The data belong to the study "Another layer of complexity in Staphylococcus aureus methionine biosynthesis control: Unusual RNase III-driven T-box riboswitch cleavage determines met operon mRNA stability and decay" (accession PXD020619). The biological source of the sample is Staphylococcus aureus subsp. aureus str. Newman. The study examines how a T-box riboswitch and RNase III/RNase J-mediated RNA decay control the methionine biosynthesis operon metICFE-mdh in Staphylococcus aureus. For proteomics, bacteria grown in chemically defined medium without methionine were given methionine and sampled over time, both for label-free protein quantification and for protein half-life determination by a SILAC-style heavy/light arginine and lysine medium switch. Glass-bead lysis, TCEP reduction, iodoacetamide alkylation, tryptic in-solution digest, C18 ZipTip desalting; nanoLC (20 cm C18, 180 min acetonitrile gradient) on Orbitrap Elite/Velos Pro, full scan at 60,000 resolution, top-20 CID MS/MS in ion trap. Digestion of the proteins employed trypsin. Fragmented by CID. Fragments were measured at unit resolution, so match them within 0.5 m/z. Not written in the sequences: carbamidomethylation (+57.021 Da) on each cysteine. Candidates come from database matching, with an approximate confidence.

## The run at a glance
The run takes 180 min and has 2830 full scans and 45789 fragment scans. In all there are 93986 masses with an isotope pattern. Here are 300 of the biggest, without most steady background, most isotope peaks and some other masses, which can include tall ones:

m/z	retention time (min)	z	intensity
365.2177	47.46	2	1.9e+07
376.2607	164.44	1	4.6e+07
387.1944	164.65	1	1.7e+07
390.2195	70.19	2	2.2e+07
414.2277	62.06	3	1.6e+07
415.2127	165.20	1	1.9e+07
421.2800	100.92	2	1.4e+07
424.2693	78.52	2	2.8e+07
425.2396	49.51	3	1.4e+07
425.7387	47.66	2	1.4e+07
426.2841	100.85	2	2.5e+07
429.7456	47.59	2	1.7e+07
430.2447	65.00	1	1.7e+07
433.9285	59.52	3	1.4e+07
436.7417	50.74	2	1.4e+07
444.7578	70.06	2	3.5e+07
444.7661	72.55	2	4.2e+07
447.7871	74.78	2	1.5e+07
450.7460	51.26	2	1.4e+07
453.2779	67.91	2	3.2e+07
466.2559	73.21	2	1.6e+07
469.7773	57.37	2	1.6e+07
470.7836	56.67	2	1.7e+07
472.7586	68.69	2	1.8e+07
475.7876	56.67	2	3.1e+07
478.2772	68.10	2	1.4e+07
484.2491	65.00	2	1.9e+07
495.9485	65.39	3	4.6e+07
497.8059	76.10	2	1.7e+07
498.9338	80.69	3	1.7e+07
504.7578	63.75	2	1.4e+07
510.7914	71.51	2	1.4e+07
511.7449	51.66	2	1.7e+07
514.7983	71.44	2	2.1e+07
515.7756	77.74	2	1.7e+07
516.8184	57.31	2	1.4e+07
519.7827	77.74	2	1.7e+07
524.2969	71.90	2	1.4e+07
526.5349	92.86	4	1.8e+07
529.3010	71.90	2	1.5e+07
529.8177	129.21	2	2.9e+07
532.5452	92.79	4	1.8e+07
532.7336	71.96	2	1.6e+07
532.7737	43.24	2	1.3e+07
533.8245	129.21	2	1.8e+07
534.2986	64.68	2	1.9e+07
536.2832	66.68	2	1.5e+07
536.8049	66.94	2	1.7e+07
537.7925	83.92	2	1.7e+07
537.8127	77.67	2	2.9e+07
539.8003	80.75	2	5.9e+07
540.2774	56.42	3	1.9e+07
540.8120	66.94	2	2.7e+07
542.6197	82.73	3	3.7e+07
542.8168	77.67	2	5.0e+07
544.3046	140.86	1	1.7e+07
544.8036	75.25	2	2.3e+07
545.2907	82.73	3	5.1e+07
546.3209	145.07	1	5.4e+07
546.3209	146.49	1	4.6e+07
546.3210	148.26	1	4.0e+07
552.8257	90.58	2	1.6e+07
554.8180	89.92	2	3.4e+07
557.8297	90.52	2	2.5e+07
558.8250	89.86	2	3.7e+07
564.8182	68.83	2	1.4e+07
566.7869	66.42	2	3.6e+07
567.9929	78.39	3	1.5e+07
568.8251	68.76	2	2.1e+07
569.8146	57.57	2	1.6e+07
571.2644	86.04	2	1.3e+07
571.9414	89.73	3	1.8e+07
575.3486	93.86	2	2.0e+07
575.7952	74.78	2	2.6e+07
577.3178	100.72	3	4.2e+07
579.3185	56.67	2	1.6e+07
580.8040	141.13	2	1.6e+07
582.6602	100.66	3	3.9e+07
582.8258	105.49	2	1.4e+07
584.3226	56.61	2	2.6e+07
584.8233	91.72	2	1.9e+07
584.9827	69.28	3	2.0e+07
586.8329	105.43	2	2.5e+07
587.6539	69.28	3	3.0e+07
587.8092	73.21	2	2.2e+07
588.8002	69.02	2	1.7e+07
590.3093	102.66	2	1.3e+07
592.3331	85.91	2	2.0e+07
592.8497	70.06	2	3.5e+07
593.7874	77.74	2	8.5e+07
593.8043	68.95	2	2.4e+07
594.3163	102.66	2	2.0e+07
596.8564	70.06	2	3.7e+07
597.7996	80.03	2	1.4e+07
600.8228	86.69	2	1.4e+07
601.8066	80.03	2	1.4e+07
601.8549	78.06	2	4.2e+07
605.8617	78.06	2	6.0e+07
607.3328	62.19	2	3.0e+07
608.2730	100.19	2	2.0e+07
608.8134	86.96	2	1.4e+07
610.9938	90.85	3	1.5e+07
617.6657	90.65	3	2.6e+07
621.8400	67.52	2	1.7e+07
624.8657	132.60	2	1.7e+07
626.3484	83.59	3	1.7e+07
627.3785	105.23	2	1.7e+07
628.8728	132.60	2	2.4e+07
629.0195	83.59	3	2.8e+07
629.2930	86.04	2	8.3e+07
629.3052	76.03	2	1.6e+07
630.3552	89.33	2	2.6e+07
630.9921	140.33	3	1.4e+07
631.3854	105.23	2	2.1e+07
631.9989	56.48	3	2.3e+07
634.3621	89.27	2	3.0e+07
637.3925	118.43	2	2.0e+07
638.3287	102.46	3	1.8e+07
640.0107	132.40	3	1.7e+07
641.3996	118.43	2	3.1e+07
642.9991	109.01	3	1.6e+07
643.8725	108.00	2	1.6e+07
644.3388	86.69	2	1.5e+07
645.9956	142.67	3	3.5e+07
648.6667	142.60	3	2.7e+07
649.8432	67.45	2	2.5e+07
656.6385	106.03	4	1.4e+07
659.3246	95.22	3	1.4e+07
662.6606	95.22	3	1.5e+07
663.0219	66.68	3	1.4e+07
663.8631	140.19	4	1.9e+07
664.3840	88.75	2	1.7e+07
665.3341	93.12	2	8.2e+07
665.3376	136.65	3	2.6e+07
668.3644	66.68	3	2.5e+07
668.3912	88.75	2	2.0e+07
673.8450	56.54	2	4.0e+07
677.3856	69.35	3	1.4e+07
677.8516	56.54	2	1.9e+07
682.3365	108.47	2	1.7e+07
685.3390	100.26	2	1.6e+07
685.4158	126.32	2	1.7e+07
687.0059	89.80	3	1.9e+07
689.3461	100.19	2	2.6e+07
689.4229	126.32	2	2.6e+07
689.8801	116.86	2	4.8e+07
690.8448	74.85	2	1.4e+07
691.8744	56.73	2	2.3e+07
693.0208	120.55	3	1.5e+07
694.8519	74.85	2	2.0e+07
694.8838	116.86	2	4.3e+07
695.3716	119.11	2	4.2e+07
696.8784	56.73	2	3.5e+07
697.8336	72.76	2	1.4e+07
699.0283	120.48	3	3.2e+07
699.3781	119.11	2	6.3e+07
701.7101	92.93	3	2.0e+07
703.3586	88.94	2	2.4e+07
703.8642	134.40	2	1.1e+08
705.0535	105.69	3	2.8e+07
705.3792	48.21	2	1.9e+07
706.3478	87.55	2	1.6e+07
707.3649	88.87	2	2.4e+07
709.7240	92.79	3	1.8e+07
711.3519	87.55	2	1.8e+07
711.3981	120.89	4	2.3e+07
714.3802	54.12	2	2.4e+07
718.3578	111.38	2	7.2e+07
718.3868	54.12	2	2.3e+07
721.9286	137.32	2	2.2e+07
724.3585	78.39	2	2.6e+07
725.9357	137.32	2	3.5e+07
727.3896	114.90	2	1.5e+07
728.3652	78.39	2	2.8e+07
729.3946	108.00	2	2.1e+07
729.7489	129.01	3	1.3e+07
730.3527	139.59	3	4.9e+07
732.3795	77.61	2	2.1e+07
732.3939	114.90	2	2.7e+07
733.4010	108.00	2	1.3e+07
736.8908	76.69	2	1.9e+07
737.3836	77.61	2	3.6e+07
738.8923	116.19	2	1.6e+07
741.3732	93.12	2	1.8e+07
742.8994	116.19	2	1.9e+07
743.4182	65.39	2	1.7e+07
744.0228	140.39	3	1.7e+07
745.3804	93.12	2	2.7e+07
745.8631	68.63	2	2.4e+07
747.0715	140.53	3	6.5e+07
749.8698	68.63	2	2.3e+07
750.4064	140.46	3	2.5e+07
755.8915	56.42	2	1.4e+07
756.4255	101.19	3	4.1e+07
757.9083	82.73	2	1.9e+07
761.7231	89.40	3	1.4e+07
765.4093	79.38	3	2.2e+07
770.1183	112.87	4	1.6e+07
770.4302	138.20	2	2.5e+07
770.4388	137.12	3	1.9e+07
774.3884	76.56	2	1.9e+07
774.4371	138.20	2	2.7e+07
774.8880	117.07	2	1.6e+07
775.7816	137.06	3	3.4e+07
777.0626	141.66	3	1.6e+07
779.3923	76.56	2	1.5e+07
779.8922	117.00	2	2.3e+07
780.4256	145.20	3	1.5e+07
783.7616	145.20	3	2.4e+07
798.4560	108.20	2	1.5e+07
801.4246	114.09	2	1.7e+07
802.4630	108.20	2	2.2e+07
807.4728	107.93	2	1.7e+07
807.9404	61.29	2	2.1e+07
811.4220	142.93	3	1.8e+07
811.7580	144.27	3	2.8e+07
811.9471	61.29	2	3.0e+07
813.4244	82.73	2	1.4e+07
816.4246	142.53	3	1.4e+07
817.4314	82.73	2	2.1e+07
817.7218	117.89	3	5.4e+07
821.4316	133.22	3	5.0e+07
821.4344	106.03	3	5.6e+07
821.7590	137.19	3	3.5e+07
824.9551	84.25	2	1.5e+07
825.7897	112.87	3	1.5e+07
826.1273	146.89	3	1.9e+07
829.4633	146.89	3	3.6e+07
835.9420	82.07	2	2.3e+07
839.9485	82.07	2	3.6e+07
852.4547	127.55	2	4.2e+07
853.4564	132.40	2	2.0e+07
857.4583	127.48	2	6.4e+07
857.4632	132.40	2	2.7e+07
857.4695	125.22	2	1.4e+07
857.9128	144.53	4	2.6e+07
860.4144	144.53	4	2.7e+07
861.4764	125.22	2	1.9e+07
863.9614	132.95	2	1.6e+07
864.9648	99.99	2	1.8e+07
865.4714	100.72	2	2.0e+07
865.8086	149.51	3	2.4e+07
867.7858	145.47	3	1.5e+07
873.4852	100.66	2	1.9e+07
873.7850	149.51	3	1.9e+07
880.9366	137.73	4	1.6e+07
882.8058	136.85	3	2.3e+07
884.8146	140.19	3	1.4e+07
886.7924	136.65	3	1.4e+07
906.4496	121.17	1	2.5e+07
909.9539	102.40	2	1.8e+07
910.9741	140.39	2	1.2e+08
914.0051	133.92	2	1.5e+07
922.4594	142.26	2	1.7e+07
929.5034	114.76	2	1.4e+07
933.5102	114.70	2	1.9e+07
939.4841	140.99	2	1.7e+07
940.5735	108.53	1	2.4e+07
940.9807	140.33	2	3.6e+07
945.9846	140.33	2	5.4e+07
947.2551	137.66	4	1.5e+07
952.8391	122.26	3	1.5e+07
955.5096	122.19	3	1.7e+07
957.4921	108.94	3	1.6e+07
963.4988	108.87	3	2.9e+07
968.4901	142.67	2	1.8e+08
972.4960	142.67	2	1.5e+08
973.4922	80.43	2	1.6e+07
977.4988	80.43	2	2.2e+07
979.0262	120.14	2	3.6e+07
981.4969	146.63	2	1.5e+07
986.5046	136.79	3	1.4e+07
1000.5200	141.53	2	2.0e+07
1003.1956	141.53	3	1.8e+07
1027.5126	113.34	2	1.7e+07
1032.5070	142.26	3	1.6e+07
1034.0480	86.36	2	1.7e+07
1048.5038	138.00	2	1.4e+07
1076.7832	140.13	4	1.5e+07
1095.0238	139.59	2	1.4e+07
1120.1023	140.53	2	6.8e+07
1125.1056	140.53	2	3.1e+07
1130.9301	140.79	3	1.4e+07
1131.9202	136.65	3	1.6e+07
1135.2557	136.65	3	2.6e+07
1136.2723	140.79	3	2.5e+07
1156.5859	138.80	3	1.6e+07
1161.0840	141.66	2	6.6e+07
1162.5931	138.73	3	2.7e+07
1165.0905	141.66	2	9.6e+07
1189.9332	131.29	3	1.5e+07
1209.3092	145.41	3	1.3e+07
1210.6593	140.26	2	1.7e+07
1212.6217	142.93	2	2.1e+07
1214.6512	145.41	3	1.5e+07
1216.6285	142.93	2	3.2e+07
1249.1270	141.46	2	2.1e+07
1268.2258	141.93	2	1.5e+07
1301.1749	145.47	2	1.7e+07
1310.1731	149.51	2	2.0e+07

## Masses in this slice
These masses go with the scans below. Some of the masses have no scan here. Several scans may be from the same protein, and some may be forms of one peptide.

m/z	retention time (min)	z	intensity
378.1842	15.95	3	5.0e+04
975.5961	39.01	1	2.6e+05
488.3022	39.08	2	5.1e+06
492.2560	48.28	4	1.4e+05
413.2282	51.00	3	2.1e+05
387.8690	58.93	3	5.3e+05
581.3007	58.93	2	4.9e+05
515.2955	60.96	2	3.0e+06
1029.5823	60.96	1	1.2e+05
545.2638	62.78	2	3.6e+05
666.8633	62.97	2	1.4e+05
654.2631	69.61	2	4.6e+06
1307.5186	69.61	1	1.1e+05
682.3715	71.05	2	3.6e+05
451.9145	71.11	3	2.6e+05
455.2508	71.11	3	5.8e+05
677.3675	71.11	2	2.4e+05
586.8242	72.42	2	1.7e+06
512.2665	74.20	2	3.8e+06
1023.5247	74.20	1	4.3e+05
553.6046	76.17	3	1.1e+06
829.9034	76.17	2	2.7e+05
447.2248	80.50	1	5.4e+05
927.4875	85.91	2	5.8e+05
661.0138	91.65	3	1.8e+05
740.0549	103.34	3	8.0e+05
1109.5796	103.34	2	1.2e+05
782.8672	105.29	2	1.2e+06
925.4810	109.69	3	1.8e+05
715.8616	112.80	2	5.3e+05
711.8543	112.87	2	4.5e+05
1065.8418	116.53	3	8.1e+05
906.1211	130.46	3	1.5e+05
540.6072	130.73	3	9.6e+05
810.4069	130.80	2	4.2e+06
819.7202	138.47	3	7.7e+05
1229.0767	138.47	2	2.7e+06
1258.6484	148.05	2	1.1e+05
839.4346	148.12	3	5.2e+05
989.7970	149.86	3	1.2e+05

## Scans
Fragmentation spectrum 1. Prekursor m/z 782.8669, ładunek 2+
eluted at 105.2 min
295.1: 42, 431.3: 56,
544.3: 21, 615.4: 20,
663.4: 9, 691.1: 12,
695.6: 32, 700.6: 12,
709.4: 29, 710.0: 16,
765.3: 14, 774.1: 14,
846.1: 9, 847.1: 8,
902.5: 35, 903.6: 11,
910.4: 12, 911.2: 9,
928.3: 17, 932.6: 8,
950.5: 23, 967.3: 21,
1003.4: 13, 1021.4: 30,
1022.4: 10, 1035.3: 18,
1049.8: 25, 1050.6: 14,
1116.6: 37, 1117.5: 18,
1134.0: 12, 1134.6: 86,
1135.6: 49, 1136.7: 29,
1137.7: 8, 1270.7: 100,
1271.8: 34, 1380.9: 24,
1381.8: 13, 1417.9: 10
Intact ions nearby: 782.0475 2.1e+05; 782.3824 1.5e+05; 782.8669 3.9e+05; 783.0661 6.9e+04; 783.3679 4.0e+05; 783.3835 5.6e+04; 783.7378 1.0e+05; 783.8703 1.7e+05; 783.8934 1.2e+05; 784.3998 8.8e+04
Peak labels: 295.1 -> y2+ +FE | 431.3 -> y3+ +K(+8.01) | 544.3 -> y4+ +L | 615.4 -> y5+ +A | 902.5 -> y8+ +DGD | 1049.8 -> y9+ +F | 1380.9 -> y12+ +DES | 691.1 -> y12++ | 663.4 -> b6+ | 950.5 -> b9+ +DGD | 1021.4 -> b10+ +A | 1134.6 -> b11+ +L | 1270.7 -> b12+ +K(+8.01) | 1417.9 -> b13+ +F | 932.6 -> b9-H2O+ | 1003.4 -> b10-H2O+ | 1116.6 -> b11-H2O+ | 774.1 -> parent-H2O++ | 903.6 -> y8+ 13C | 1022.4 -> b10+ 13C | 1050.6 -> y9+ 13C | 1117.5 -> b11-H2O+ 13C | 1135.6 -> b11+ 13C | 1271.8 -> b12+ 13C | 1381.8 -> y12+ 13C
Sequence: IADESFDGDALK(+8.01)FE [very high]

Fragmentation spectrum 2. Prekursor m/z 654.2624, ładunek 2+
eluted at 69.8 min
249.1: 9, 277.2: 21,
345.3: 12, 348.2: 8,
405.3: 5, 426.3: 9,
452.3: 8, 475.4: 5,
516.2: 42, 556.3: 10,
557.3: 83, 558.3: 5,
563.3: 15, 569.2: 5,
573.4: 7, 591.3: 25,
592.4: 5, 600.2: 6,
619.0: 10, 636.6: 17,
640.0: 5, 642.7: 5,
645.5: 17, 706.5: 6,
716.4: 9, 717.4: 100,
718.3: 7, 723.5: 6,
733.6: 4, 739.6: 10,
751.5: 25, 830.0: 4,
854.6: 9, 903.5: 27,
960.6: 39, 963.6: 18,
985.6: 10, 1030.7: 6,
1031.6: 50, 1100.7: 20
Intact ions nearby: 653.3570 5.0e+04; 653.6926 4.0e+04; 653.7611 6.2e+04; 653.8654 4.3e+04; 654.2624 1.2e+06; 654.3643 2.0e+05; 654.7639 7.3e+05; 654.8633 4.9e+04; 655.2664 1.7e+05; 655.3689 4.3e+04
Peak labels: 345.3 -> y2+ +CR(+10.01) | 557.3 -> y4+ +PD | 717.4 -> y5+ +C | 903.5 -> y6+ +W | 452.3 -> y6++ | 960.6 -> y7+ +G | 1031.6 -> y8+ +A | 516.2 -> y8++ | 277.2 -> b2+ +FE | 348.2 -> b3+ +A | 405.3 -> b4+ +G | 591.3 -> b5+ +W | 751.5 -> b6+ +C | 963.6 -> b8+ +PD | 573.4 -> b5-H2O+ | 733.6 -> b6-H2O+ | 249.1 -> a2+ | 563.3 -> a5+ | 723.5 -> a6+ | 645.5 -> parent-H2O++ | 558.3 -> y4+ 13C | 592.4 -> b5+ 13C | 718.3 -> y5+ 13C
Sequence: FEAGWCPDCR(+10.01) [very high]

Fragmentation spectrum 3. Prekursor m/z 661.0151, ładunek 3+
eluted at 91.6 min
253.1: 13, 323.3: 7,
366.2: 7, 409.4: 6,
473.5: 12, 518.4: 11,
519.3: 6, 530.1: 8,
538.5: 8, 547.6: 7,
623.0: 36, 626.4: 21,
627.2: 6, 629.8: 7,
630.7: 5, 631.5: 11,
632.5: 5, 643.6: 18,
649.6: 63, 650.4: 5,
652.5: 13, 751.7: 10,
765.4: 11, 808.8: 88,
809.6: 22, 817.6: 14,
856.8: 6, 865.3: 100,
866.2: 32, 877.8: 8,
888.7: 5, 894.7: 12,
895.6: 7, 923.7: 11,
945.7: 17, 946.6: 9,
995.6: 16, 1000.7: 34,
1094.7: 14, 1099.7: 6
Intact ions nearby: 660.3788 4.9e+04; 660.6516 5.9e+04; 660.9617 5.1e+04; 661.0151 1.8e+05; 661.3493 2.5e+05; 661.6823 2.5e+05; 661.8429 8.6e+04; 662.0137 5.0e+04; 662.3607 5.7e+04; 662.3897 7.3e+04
Peak labels: 518.4 -> y4+ | 631.5 -> y5+ +L | 817.6 -> y6+ +W | 409.4 -> y6++ | 888.7 -> y7+ +A | 945.7 -> y8+ +G | 473.5 -> y8++ | 530.1 -> y9++ +I | 629.8 -> y11++ +VT | 751.7 -> y13++ +QD | 808.8 -> y14++ +N | 865.3 -> y15++ +L | 623.0 -> y16+++ +H | 253.1 -> b2+ +DH | 366.2 -> b3+ +L | 547.6 -> b10++ | 538.5 -> b10-H2O++ | 632.5 -> y5+ 13C | 946.6 -> y8+ 13C
Sequence: DHLNQDVTIGAWLTNKR [very high]

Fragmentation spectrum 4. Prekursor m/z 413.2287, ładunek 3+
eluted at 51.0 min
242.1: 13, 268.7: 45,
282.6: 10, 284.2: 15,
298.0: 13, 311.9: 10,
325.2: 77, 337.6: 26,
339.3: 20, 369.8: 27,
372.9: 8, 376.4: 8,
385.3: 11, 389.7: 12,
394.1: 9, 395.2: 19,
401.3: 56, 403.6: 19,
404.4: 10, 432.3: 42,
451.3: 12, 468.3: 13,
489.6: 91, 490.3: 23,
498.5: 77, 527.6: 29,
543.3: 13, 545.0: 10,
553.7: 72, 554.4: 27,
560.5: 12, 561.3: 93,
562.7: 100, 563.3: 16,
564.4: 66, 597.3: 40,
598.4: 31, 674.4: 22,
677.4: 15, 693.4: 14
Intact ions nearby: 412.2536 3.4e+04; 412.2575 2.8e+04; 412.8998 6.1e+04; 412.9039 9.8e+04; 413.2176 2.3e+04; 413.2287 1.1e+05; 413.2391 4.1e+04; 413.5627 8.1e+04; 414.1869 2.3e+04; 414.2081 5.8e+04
Peak labels: 432.3 -> y3+ +YNK(+8.01) | 561.3 -> y4+ +E | 674.4 -> y5+ +L | 527.6 -> y8++ +HEI | 562.7 -> y9++ +A | 451.3 -> b4+ | 564.4 -> b5+ +I | 282.6 -> b5++ | 677.4 -> b6+ +L | 339.3 -> b6++ | 543.3 -> y4-H2O+
Sequence: IAHEILEYNK(+8.01) [very high]

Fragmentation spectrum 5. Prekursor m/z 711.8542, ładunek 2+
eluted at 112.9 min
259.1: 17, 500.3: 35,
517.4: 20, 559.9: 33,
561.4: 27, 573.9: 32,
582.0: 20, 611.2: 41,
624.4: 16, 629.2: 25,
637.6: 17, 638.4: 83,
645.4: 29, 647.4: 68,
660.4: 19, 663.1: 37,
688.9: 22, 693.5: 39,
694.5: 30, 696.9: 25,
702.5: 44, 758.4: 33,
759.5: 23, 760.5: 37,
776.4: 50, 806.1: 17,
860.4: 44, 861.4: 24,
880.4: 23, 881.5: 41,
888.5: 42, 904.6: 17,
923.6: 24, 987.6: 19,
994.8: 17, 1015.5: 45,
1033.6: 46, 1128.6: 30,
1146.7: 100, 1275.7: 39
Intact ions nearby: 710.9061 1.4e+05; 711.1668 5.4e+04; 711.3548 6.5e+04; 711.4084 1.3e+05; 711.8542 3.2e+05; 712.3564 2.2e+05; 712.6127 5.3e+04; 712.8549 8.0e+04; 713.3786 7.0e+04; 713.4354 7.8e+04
Peak labels: 647.4 -> y5+ | 760.5 -> y6+ +I | 923.6 -> y7+ +Y | 500.3 -> b4+ | 776.4 -> b6+ +YI | 904.6 -> b7+ +K | 1033.6 -> b8+ +E | 1146.7 -> b9+ +L | 573.9 -> b9++ | 1275.7 -> b10+ +E | 259.1 -> y2-H2O+ | 582.0 -> y9-H2O++ | 645.4 -> b5-H2O+ | 1128.6 -> b9-H2O+ | 517.4 -> b8++ or y8-H2O++ | 638.4 -> b10++ or y10-H2O++
Sequence: EIEQYIKELEE [very high]

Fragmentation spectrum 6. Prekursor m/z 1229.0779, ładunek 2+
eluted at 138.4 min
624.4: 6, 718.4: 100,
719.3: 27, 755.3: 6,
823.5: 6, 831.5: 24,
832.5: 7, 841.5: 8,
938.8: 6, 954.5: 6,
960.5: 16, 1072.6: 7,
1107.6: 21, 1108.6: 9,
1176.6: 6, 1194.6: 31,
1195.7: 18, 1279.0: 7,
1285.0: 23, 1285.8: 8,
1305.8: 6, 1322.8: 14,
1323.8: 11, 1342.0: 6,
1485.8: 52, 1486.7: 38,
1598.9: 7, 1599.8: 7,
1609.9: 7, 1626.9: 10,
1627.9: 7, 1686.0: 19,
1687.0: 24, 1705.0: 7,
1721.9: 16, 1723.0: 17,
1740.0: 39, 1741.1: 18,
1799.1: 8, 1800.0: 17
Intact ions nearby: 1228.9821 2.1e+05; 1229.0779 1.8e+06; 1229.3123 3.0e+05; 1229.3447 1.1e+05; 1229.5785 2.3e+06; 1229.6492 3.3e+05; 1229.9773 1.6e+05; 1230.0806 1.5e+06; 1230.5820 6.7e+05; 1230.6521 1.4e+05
Peak labels: 718.4 -> y6+ | 831.5 -> y7+ +L | 960.5 -> y8+ +E | 1107.6 -> y9+ +F | 1194.6 -> y10+ +S | 1322.8 -> y11+ +Q | 1485.8 -> y12+ +Y | 1686.0 -> y14+ +SI | 1799.1 -> y15+ +L | 1626.9 -> b14+ | 1740.0 -> b15+ +L | 1176.6 -> y10-H2O+ | 1305.8 -> y11-NH3+ | 755.3 -> b7-NH3+ | 841.5 -> b8-H2O+ | 954.5 -> b9-H2O+ | 1609.9 -> b14-NH3+ | 1721.9 -> b15-H2O+ | 719.3 -> y6+ 13C | 832.5 -> y7+ 13C | 1108.6 -> y9+ 13C | 1195.7 -> y10+ 13C | 1323.8 -> y11+ 13C | 1486.7 -> y12+ 13C | 1627.9 -> b14+ 13C | 1687.0 -> y14+ 13C | 1741.1 -> b15+ 13C
Sequence: TNQDTVLSIYQSFELPEDDSR [very high]

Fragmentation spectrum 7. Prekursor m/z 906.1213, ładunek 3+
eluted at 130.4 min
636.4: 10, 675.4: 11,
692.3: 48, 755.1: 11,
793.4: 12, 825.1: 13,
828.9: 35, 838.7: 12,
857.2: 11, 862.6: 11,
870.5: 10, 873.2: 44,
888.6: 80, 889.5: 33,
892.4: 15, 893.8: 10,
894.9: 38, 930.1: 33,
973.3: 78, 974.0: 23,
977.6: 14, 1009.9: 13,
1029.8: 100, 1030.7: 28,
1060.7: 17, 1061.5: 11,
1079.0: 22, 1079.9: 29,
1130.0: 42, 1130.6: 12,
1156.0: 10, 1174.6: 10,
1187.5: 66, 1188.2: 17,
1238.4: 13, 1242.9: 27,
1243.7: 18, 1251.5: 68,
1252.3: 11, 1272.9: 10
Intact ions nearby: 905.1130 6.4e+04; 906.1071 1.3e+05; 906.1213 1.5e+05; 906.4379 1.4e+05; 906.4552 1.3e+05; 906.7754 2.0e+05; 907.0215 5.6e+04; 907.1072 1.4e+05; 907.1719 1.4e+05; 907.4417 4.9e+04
Peak labels: 636.4 -> y5+ | 977.6 -> y8+ +PED | 873.2 -> y14++ | 973.3 -> y16++ +SI | 1029.8 -> y17++ +L | 1079.0 -> y18++ +V | 1130.0 -> y19++ +T | 1187.5 -> y20++ +D | 1251.5 -> y21++ +Q | 870.5 -> b15++
Sequence: TNQDTVLSIYQSFELPEDDSR(+10.01)IK(+8.01) [high]

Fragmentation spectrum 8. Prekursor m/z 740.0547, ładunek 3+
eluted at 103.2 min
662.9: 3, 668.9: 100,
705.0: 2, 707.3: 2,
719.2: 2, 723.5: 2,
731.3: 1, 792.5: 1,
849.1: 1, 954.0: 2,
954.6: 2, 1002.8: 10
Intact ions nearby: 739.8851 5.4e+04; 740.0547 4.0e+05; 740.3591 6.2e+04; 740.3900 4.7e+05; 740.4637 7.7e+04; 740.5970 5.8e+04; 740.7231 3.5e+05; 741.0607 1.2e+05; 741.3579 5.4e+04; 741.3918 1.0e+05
Peak labels: 954.0 -> y18++ | 1002.8 -> y19++ +P | 668.9 -> y19+++
Sequence: VDPPILTASAPEGTSELFHTK(+8.01) [high]

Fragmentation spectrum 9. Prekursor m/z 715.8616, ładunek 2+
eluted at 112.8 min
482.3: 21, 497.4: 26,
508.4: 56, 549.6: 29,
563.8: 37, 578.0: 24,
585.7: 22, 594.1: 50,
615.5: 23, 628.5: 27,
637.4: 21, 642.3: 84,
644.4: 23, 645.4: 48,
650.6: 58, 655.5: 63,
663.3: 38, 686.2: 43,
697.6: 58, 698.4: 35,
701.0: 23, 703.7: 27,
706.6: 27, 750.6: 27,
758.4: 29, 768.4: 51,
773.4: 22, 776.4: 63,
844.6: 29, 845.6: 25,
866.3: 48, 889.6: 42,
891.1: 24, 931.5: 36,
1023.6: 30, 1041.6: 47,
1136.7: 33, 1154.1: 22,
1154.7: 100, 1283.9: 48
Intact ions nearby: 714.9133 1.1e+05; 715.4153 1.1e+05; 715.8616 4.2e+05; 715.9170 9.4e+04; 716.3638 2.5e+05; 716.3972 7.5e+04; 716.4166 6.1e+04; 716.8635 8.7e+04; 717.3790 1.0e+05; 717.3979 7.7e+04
Relative to scan 5, this peptide measures about 8.01 Da heavier. Shared peaks include that scan's b6+. Moved by the same mass, divided by the ion's charge: that scan's b8+ to 1041.6, b9+ to 1154.7, b9++ to 578.0, b10+ to 1283.9, y5+ to 655.5.
Peak labels: 655.5 -> y5+ | 768.4 -> y6+ +I | 931.5 -> y7+ +Y | 663.3 -> b5+ | 776.4 -> b6+ +I | 1041.6 -> b8+ +K(+8.01)E | 1154.7 -> b9+ +L | 578.0 -> b9++ | 1283.9 -> b10+ +E | 637.4 -> y5-H2O+ | 750.6 -> y6-H2O+ | 482.3 -> b4-H2O+ | 645.4 -> b5-H2O+ | 758.4 -> b6-H2O+ | 1023.6 -> b8-H2O+
Sequence: EIEQYIK(+8.01)ELEE [very high]

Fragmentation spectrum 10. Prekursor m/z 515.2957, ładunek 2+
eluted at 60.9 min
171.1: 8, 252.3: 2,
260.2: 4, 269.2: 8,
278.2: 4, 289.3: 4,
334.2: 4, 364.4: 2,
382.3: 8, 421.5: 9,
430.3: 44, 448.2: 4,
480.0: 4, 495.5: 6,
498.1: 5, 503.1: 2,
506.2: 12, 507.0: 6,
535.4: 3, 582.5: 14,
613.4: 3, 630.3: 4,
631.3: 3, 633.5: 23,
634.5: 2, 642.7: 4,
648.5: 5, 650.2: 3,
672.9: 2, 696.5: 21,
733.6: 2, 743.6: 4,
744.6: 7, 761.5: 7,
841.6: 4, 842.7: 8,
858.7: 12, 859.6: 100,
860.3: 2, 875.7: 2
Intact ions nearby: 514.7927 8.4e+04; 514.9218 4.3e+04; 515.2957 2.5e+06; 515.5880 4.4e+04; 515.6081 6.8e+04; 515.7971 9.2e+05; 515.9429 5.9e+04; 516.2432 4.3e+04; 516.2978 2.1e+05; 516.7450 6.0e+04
Peak labels: 269.2 -> y2+ +NK(+8.01) | 382.3 -> y3+ +L | 495.5 -> y4+ +I | 582.5 -> y5+ +S | 696.5 -> y6+ +N | 859.6 -> y7+ +Y | 480.0 -> y8++ +V | 171.1 -> b2+ +AV | 334.2 -> b3+ +Y | 448.2 -> b4+ +N | 535.4 -> b5+ +S | 648.5 -> b6+ +I | 761.5 -> b7+ +L | 252.3 -> y2-NH3+ | 364.4 -> y3-H2O+ | 841.6 -> y7-H2O+ | 421.5 -> y7-H2O++ | 630.3 -> b6-H2O+ | 743.6 -> b7-H2O+ | 744.6 -> b7-NH3+ | 733.6 -> a7+ | 430.3 -> b4-H2O+ or y7++ | 506.2 -> parent-H2O++
Sequence: AVYNSILNK(+8.01) [very high]

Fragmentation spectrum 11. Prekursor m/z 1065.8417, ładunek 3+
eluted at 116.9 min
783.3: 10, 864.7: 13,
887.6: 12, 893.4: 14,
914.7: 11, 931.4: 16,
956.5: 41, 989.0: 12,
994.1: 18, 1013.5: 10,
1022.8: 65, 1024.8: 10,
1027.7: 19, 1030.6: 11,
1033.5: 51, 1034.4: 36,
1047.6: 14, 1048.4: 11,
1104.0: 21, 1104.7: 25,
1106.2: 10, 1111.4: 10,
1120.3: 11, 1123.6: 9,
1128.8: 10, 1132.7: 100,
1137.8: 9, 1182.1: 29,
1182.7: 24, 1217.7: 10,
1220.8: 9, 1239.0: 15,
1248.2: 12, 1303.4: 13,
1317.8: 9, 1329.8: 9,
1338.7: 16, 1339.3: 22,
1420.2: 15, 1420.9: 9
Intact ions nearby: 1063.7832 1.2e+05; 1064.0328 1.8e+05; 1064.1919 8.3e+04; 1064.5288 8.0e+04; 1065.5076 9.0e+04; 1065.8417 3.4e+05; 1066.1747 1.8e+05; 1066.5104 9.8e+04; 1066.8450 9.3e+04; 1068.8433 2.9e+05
Peak labels: no ion series assigned
Sequence: no peptide assigned

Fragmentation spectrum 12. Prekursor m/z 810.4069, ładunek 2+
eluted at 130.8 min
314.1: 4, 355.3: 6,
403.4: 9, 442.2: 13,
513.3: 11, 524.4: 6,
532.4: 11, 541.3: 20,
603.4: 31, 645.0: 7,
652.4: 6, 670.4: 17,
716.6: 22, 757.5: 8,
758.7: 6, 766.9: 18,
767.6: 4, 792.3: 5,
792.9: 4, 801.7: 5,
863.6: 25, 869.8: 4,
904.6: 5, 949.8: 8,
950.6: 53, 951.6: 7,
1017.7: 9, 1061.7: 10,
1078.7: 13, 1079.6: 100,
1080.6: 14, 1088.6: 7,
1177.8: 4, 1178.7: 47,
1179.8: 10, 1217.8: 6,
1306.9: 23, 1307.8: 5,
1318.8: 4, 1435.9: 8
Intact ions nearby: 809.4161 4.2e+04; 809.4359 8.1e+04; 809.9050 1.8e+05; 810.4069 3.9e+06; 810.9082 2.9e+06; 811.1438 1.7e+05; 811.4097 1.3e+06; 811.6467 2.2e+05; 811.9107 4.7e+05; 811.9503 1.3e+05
Peak labels: 403.4 -> y3+ +TFK(+8.01) | 532.4 -> y4+ +E | 603.4 -> y5+ +A | 716.6 -> y6+ +L | 863.6 -> y7+ +F | 950.6 -> y8+ +S | 1079.6 -> y9+ +E | 1178.7 -> y10+ +V | 1306.9 -> y11+ +Q | 1435.9 -> y12+ +E | 766.9 -> y13++ +P | 442.2 -> b4+ | 541.3 -> b5+ +V | 670.4 -> b6+ +E | 757.5 -> b7+ +S | 904.6 -> b8+ +F | 1017.7 -> b9+ +L | 1088.6 -> b10+ +A | 1217.8 -> b11+ +E | 1318.8 -> b12+ +T | 1061.7 -> y9-H2O+ | 645.0 -> y11-H2O++ | 524.4 -> b5-NH3+ | 652.4 -> b6-H2O+ | 513.3 -> a5+ | 801.7 -> parent-H2O++ | 951.6 -> y8+ 13C | 1080.6 -> y9+ 13C | 1179.8 -> y10+ 13C | 1307.8 -> y11+ 13C
Sequence: SPEQVESFLAETFK(+8.01) [very high]

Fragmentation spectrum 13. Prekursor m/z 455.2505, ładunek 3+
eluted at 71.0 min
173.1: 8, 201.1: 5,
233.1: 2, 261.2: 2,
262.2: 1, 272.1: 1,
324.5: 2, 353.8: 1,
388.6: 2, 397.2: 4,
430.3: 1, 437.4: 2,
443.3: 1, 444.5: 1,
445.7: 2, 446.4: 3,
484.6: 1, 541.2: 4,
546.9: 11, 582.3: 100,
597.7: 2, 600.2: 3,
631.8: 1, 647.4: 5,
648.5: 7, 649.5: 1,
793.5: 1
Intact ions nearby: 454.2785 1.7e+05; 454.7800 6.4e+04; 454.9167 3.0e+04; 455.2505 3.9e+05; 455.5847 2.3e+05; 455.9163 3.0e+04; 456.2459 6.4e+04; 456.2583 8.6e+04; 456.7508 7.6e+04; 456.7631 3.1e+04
Peak labels: 793.5 -> y7+ | 397.2 -> y7++ | 546.9 -> y9++ +WI | 582.3 -> y10++ +A | 201.1 -> b2+ +TV | 541.2 -> b10++ | 173.1 -> a2+
Sequence: TVAWISGVEHVR(+10.01) [very high]

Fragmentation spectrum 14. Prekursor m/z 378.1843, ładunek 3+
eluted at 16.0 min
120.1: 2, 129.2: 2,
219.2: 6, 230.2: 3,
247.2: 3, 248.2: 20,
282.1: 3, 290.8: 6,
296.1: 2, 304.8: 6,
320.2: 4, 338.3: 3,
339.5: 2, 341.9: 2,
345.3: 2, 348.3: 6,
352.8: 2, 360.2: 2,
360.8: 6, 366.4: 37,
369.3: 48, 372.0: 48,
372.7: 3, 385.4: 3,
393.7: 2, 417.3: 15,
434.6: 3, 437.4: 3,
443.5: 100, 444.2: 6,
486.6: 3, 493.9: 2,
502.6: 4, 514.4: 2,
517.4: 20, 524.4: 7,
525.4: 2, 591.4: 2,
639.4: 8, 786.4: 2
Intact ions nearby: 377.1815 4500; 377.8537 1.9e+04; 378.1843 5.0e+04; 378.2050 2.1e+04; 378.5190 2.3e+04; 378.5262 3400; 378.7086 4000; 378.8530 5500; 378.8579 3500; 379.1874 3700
Peak labels: 248.2 -> y2+ +TK | 517.4 -> y8++ | 247.2 -> b2+ +VF | 443.5 -> b7++ | 493.9 -> b8++ +T | 129.2 -> y1-H2O+ | 366.4 -> y6-H2O++ or b3-H2O+ | 372.0 -> parent-H2O+++ | 120.1 -> imm F
Sequence: VFHRDDDTK [high]

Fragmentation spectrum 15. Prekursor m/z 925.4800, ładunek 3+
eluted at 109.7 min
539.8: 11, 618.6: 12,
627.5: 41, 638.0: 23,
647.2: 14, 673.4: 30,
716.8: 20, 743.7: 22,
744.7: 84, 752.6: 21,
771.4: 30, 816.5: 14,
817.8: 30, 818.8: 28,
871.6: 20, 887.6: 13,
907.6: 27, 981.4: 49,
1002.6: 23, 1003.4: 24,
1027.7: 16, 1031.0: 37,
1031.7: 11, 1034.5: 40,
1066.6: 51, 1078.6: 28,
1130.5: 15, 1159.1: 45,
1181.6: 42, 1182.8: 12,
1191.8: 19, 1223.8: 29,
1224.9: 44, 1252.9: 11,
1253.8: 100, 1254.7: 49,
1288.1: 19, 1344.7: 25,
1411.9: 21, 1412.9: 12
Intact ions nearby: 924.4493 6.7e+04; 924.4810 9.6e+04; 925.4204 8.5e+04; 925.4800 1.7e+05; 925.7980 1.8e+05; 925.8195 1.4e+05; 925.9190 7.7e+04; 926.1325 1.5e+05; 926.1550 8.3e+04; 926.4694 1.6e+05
Peak labels: 1027.7 -> y9+ | 1253.8 -> y11+ +PE | 627.5 -> y11++ | 1411.9 -> y13+ +SA | 1002.6 -> y19++ | 771.4 -> b7+ | 1078.6 -> b10+ +PPI | 539.8 -> b10++ | 647.2 -> b12++ +LT | 673.4 -> b13-H2O++ | 752.6 -> b15-H2O++ | 1191.8 -> b23++ or b11+ | 1254.7 -> y11+ 13C | 1412.9 -> y13+ 13C
Sequence: DGFTK(+8.01)VDPPILTASAPEGTSELFHTK(+8.01) [high]

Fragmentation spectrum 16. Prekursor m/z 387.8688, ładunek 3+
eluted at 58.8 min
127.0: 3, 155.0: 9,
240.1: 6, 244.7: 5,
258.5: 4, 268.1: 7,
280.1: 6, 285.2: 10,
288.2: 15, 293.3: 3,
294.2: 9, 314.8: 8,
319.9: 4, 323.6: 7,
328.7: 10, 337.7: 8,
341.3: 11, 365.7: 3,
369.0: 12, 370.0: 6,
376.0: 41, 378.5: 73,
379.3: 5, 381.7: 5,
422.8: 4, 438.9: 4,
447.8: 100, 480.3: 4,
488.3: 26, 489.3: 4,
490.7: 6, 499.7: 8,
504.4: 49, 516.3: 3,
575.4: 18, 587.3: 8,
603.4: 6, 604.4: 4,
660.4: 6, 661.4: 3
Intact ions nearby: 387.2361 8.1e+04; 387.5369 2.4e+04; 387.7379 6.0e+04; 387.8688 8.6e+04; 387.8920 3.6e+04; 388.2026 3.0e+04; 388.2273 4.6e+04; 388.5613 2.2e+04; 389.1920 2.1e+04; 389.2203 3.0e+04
Peak labels: 155.0 -> y1+ +K(+8.01) | 341.3 -> y2+ +W | 488.3 -> y3+ +F | 244.7 -> y3++ | 575.4 -> y4+ +S | 288.2 -> y4++ | 499.7 -> y8++ | 516.3 -> b4+ | 587.3 -> b5+ +A | 294.2 -> b5++ | 337.7 -> b6++ +S | 504.4 -> b8++ +FW | 285.2 -> b5-H2O++ | 328.7 -> b6-H2O++ | 489.3 -> y3+ 13C
Sequence: YK(+8.01)TDASFWK(+8.01) [very high]

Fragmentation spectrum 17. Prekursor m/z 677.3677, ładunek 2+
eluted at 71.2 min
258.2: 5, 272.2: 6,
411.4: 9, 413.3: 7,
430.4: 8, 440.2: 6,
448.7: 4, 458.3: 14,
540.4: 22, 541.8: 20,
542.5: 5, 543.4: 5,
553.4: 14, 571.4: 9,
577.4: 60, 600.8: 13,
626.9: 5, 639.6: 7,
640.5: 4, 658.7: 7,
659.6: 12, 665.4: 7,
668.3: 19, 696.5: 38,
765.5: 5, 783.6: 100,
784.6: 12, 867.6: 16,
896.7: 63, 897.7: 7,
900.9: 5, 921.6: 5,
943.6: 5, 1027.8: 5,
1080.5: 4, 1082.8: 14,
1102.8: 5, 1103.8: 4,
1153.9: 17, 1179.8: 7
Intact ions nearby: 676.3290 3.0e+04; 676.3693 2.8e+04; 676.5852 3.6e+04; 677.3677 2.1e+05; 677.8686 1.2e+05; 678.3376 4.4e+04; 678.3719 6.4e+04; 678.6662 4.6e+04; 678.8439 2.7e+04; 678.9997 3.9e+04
Compared with scan 13, the neutral mass is about 10.01 Da lighter. Shifted by that mass, divided by the ion's charge: scan 13's y7+ to 783.6, y9++ to 541.8, y10++ to 577.4.
Peak labels: 411.4 -> y3+ +HVR | 540.4 -> y4+ +E | 639.6 -> y5+ +V | 696.5 -> y6+ +G | 783.6 -> y7+ +S | 896.7 -> y8+ +I | 1082.8 -> y9+ +W | 541.8 -> y9++ | 1153.9 -> y10+ +A | 577.4 -> y10++ | 626.9 -> y11++ +V | 272.2 -> b3+ +TVA | 458.3 -> b4+ +W | 571.4 -> b5+ +I | 658.7 -> b6+ +S | 943.6 -> b9+ +GVE | 1179.8 -> b11+ +HV | 765.5 -> y7-H2O+ | 553.4 -> b5-H2O+ | 430.4 -> a4+ | 543.4 -> a5+ | 668.3 -> parent-H2O++ | 784.6 -> y7+ 13C | 897.7 -> y8+ 13C
Sequence: TVAWISGVEHVR [very high]

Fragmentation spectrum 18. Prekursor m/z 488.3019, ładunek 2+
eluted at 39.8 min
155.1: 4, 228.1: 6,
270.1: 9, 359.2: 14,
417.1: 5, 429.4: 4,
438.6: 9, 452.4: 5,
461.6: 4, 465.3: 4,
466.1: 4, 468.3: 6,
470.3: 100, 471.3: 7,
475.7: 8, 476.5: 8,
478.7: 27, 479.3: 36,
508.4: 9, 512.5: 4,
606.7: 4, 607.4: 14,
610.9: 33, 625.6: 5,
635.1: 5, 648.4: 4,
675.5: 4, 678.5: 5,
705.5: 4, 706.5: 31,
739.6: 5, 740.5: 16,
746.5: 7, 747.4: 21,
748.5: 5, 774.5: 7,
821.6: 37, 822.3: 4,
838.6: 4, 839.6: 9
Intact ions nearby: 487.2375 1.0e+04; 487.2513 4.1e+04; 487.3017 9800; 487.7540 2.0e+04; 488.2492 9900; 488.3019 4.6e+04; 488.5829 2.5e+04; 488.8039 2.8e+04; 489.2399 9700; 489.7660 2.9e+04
Peak labels: 155.1 -> y1+ +K(+8.01) | 270.1 -> y2+ +D | 468.3 -> y4+ +VV | 508.4 -> b4+ | 607.4 -> b5+ +V | 706.5 -> b6+ +V | 821.6 -> b7+ +D | 479.3 -> parent-H2O++
Sequence: LR(+10.01)VEVVDK(+8.01) [very high]

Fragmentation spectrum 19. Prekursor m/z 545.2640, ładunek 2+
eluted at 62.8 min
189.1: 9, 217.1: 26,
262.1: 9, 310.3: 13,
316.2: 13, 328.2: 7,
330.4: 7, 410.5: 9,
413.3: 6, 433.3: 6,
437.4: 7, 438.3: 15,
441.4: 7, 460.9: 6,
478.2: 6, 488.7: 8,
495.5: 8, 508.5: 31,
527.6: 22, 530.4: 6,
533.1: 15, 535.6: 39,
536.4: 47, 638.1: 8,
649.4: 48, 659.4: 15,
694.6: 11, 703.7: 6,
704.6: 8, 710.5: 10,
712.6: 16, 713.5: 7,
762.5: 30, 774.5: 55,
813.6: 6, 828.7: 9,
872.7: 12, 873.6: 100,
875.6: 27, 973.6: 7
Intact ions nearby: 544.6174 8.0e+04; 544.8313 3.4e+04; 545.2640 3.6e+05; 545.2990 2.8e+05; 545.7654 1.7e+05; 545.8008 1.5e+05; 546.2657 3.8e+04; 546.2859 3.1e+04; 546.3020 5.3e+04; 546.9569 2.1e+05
Peak labels: 530.4 -> y4+ | 659.4 -> y5+ +E | 330.4 -> y5++ | 774.5 -> y6+ +D | 873.6 -> y7+ +V | 437.4 -> y7++ | 217.1 -> b2+ +SE | 316.2 -> b3+ +V | 413.3 -> b4-H2O+ | 189.1 -> a2+ | 536.4 -> parent-H2O++
Sequence: SEVDEEVFK(+8.01) [very high]

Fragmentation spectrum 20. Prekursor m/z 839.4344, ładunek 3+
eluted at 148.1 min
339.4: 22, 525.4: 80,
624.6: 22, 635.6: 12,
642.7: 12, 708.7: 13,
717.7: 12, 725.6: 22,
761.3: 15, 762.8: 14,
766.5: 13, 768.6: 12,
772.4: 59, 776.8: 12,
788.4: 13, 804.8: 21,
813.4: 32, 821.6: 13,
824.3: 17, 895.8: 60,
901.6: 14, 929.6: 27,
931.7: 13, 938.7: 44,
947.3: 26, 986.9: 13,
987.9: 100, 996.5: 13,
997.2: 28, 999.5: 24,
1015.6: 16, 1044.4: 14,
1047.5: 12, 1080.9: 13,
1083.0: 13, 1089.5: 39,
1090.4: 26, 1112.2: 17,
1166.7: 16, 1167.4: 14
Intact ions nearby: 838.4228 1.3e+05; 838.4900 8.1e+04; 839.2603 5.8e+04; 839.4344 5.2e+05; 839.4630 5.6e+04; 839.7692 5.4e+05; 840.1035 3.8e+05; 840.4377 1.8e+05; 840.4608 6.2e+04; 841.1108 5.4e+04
Peak labels: 339.4 -> y3+ +GPR(+10.01) | 525.4 -> y4+ +W | 624.6 -> y5+ +V | 725.6 -> y6+ +T | 938.7 -> y15++ | 788.4 -> b7+ | 901.6 -> b8+ +L | 1015.6 -> b9+ +N | 947.3 -> b16++ | 996.5 -> b17++ +V | 1089.5 -> b18++ +W | 1080.9 -> b18-H2O++ | 987.9 -> b17-H2O++ or y16++ | 1166.7 -> y19++ or b20++
Sequence: AIPIFVFLNDQFEQETVWGPR(+10.01) [very high]

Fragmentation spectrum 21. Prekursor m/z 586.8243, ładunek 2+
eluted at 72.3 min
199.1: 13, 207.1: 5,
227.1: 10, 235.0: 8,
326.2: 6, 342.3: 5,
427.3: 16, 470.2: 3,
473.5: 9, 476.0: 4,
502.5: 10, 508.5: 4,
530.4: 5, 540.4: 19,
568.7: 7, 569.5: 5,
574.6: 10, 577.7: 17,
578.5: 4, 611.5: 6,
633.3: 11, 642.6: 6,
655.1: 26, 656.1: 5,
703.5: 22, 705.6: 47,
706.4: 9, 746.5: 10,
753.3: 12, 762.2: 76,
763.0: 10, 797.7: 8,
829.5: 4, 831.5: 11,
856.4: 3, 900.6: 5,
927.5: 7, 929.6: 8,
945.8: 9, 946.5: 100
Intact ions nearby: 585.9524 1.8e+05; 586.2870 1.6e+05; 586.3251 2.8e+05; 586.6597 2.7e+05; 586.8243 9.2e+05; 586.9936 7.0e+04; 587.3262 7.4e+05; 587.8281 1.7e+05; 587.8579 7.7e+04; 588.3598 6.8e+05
Peak labels: 326.2 -> y3+ +NGK(+8.01) | 427.3 -> y4+ +T | 540.4 -> y5+ +L | 703.5 -> y6+ +Y | 831.5 -> y7+ +Q | 946.5 -> y8+ +D | 530.4 -> y9++ +I | 227.1 -> b2+ +LI | 342.3 -> b3+ +D | 470.2 -> b4+ +Q | 633.3 -> b5+ +Y | 746.5 -> b6+ +L | 929.6 -> y8-NH3+ | 829.5 -> b7-H2O+ | 199.1 -> a2+ | 577.7 -> parent-H2O++
Sequence: LIDQYLTNGK(+8.01) [very high]

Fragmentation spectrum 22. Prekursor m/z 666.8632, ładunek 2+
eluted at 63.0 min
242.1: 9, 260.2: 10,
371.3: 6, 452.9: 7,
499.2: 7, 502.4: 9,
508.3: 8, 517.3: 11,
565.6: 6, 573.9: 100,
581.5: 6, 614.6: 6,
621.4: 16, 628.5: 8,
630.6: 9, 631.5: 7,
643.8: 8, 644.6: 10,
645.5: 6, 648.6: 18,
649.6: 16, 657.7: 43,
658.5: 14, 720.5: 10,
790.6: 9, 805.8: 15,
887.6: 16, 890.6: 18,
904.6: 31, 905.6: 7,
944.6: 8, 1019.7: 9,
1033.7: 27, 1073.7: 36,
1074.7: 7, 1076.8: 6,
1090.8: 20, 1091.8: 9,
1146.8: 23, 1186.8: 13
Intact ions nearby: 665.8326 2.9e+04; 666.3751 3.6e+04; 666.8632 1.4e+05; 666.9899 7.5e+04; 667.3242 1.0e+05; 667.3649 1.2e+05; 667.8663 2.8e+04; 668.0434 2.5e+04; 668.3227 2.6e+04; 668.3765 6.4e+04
Peak labels: 502.4 -> y4+ | 630.6 -> y5+ +K | 790.6 -> y6+ +C | 904.6 -> y7+ +N | 452.9 -> y7++ | 1033.7 -> y8+ +E | 517.3 -> y8++ | 1146.8 -> y9+ +L | 573.9 -> y9++ | 944.6 -> b8+ | 1073.7 -> b9+ +E | 1186.8 -> b10+ +L | 371.3 -> y3-H2O+ | 887.6 -> y7-NH3+ | 614.6 -> y10-H2O++ | 657.7 -> parent-H2O++ | 905.6 -> y7+ 13C | 1074.7 -> b9+ 13C
Sequence: SVLENCKLELK [very high]

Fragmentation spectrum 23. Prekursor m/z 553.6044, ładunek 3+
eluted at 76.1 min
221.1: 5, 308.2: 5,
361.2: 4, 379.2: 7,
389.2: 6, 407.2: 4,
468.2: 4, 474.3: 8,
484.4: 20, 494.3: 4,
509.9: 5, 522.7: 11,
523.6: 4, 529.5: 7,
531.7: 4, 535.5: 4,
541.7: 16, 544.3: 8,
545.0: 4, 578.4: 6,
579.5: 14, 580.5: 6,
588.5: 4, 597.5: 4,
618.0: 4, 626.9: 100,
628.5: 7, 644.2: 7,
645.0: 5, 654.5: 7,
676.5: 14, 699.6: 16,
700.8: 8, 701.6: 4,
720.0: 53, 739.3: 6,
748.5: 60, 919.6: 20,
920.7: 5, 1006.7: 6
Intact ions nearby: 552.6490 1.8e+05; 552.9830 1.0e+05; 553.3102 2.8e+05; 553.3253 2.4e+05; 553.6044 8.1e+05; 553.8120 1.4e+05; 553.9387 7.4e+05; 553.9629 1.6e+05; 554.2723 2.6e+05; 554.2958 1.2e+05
Peak labels: 484.4 -> y4+ | 597.5 -> y5+ +L | 654.5 -> y6+ +G | 509.9 -> y9++ +CGF | 578.4 -> y10++ +H | 626.9 -> y11++ +P | 676.5 -> y12++ +V | 720.0 -> y13++ +S | 748.5 -> y14++ +G | 221.1 -> b2+ +YG | 308.2 -> b3+ +S | 407.2 -> b4+ +V | 531.7 -> b10++ | 588.5 -> b11++ +L | 389.2 -> b4-H2O+ | 522.7 -> b10-H2O++ | 579.5 -> b11-H2O++ or y5-H2O+
Sequence: YGSVPHCGFGLGLER(+10.01) [very high]

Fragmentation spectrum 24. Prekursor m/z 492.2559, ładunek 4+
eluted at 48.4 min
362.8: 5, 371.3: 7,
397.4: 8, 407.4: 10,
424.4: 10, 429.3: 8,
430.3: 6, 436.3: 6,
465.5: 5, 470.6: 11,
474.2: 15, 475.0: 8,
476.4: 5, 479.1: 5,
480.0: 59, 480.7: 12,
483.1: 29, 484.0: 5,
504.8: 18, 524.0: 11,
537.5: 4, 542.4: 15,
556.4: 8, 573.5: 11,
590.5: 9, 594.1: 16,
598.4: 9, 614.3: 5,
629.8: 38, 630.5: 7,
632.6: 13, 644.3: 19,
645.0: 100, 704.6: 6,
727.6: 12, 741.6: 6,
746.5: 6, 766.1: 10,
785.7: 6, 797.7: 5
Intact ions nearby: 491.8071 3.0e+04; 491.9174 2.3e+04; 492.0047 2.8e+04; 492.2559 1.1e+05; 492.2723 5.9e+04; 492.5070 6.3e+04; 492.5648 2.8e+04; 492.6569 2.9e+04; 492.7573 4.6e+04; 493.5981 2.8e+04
Peak labels: 397.4 -> y3+ +LEK(+8.01) | 746.5 -> y6+ +YAD | 480.0 -> y8++ +PD | 766.1 -> y13++ | 594.1 -> y15+++ +K(+8.01)L | 632.6 -> y16+++ +D | 504.8 -> b9++ | 785.7 -> b14++
Sequence: ADK(+8.01)LPSK(+8.01)DHPDYADLEK(+8.01) [very low]

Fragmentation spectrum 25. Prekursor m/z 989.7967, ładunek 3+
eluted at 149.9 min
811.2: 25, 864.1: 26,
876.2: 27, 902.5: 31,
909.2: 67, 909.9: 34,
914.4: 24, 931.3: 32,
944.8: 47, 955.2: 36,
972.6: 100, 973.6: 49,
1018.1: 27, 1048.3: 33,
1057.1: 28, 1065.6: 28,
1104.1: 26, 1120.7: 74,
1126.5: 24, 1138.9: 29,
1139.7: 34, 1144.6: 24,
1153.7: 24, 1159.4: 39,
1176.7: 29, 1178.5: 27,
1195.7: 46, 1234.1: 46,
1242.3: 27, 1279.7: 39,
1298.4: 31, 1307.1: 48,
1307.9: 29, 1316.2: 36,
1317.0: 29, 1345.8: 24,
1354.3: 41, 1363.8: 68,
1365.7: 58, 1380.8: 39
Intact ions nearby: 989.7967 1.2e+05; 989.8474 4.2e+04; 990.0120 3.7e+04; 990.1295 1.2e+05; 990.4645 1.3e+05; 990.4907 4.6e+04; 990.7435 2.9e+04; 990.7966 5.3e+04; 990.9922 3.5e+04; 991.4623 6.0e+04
Peak labels: no ion series assigned
Sequence: no peptide assigned

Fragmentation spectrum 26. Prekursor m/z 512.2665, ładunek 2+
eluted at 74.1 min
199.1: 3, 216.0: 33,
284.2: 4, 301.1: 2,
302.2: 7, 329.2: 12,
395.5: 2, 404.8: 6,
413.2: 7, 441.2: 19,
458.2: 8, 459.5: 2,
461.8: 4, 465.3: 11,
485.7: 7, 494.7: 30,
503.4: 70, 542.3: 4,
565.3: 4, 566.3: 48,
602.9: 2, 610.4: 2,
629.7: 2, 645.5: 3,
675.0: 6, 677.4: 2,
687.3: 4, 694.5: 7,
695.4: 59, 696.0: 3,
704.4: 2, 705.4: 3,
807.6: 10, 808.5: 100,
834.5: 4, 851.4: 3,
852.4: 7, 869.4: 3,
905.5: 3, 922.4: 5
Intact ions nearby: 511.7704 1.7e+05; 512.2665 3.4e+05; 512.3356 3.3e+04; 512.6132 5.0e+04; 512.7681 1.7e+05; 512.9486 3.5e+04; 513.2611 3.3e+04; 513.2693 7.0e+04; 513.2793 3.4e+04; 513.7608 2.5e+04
Peak labels: 302.2 -> y2+ +FK(+8.01) | 465.3 -> y3+ +Y | 566.3 -> y4+ +T | 695.4 -> y5+ +E | 808.5 -> y6+ +L | 404.8 -> y6++ | 922.4 -> y7+ +N | 461.8 -> y7++ | 216.0 -> b2+ +TN | 329.2 -> b3+ +L | 458.2 -> b4+ +E | 869.4 -> b7+ +TYF | 677.4 -> y5-H2O+ | 905.5 -> y7-NH3+ | 199.1 -> b2-NH3+ | 441.2 -> b4-NH3+ | 542.3 -> b5-NH3+ | 704.4 -> b6-H2O+ | 705.4 -> b6-NH3+ | 851.4 -> b7-H2O+ | 852.4 -> b7-NH3+ | 301.1 -> a3+ | 503.4 -> parent-H2O++
Sequence: TNLETYFK(+8.01) [very high]

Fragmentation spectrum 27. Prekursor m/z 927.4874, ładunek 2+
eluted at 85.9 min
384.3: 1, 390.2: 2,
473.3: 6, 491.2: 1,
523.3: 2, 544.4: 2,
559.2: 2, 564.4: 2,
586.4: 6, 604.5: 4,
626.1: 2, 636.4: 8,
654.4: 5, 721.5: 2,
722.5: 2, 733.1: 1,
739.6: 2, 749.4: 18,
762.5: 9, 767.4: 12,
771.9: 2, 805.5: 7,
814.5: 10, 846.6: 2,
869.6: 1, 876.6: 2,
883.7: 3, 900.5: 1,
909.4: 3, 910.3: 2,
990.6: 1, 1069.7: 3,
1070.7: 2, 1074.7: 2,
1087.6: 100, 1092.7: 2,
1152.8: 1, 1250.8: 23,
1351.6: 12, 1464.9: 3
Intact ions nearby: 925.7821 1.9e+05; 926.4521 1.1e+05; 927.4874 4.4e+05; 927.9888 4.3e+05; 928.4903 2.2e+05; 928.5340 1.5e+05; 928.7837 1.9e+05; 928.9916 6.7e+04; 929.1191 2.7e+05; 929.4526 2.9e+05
Peak labels: 564.4 -> y6+ | 762.5 -> y8+ +PT | 1087.6 -> y11+ +PNN | 544.4 -> y11++ | 1250.8 -> y12+ +Y | 1351.6 -> y13+ +T | 1464.9 -> y14+ +L | 814.5 -> y15++ +Y | 390.2 -> b3+ +LIY | 604.5 -> b5+ +LT | 767.4 -> b6+ +Y | 1092.7 -> b9+ +PNN | 1069.7 -> y11-H2O+ | 805.5 -> y15-H2O++ | 586.4 -> b5-H2O+ | 749.4 -> b6-H2O+
Sequence: LIYLTYPNNPTGSTATK [very high]

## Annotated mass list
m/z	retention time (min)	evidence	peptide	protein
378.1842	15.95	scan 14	VFHRDDDTK	Thioredoxin (W8UWE2)
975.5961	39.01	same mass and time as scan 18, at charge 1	LR(+10.01)VEVVDK(+8.01)	glcB
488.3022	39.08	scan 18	LR(+10.01)VEVVDK(+8.01)	glcB
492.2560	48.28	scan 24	ADK(+8.01)LPSK(+8.01)DHPDYADLEK(+8.01) (only a guess)	Thioredoxin (W8UWE2), if the peptide is right
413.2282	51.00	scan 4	IAHEILEYNK(+8.01)	pyrR
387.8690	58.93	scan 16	YK(+8.01)TDASFWK(+8.01)	Thioredoxin (W8UWE2)
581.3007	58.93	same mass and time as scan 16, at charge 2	YK(+8.01)TDASFWK(+8.01)	Thioredoxin (W8UWE2)
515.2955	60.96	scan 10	AVYNSILNK(+8.01)	Thioredoxin (W8UWE2)
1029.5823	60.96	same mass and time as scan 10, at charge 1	AVYNSILNK(+8.01)	Thioredoxin (W8UWE2)
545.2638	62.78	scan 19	SEVDEEVFK(+8.01)	asnS
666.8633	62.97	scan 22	SVLENCKLELK	asnS
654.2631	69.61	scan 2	FEAGWCPDCR(+10.01)	Uncharacterized protein (A0A0H3K7P7)
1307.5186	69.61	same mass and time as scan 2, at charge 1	FEAGWCPDCR(+10.01)	Uncharacterized protein (A0A0H3K7P7)
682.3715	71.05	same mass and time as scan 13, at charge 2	TVAWISGVEHVR(+10.01)	asnS
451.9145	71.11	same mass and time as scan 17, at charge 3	TVAWISGVEHVR	asnS
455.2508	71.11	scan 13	TVAWISGVEHVR(+10.01)	asnS
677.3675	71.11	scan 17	TVAWISGVEHVR	asnS
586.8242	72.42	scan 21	LIDQYLTNGK(+8.01)	Thioredoxin (W8UWE2)
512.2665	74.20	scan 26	TNLETYFK(+8.01)	Thioredoxin (W8UWE2)
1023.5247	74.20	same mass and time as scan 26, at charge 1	TNLETYFK(+8.01)	Thioredoxin (W8UWE2)
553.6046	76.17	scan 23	YGSVPHCGFGLGLER(+10.01)	asnS
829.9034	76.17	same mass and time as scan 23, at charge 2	YGSVPHCGFGLGLER(+10.01)	asnS
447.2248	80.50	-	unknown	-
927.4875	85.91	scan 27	LIYLTYPNNPTGSTATK	Aminotransferase (A0A0H3KF73)
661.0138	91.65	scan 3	DHLNQDVTIGAWLTNKR	asnS
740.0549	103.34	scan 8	VDPPILTASAPEGTSELFHTK(+8.01)	asnS
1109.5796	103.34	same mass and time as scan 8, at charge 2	VDPPILTASAPEGTSELFHTK(+8.01)	asnS
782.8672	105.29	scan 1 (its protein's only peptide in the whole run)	IADESFDGDALK(+8.01)FE	fer (rests on one peptide)
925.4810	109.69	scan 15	DGFTK(+8.01)VDPPILTASAPEGTSELFHTK(+8.01)	asnS
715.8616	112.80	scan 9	EIEQYIK(+8.01)ELEE	Uncharacterized protein (A0A0H3K5X4)
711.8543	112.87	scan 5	EIEQYIKELEE	Uncharacterized protein (A0A0H3K5X4)
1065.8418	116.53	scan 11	unknown	-
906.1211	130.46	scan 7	TNQDTVLSIYQSFELPEDDSR(+10.01)IK(+8.01)	Thioredoxin (W8UWE2)
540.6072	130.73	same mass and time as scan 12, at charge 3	SPEQVESFLAETFK(+8.01)	Uncharacterized protein (A0A0H3K7P7)
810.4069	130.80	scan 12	SPEQVESFLAETFK(+8.01)	Uncharacterized protein (A0A0H3K7P7)
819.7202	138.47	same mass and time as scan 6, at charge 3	TNQDTVLSIYQSFELPEDDSR	Thioredoxin (W8UWE2)
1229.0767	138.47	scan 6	TNQDTVLSIYQSFELPEDDSR	Thioredoxin (W8UWE2)
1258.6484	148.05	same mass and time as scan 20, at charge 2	AIPIFVFLNDQFEQETVWGPR(+10.01)	Thioredoxin (W8UWE2)
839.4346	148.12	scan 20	AIPIFVFLNDQFEQETVWGPR(+10.01)	Thioredoxin (W8UWE2)
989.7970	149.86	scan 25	unknown	-

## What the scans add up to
- Scans 2 and 12: 2 peptides of Uncharacterized protein (NWMN_0774, A0A0H3K7P7). These scans cover residues 24-33 and 93-106 of its 106 residues.
- Scans 3, 8, 13, 15, 17, 19, 22 and 23: 7 peptides of Asparagine--tRNA ligase (asnS, A6QH05). These scans cover residues 10-26, 50-58, 147-172, 248-258 and 390-416 of its 430 residues.
- Scans 6, 7, 10, 14, 16, 20, 21 and 26: 8 peptides of Thioredoxin (ACR79_12645, W8UWE2). These scans cover residues 2-9, 23-45, 86-104, 107-127 and 166-183 of its 187 residues. Scan 24 may belong here too.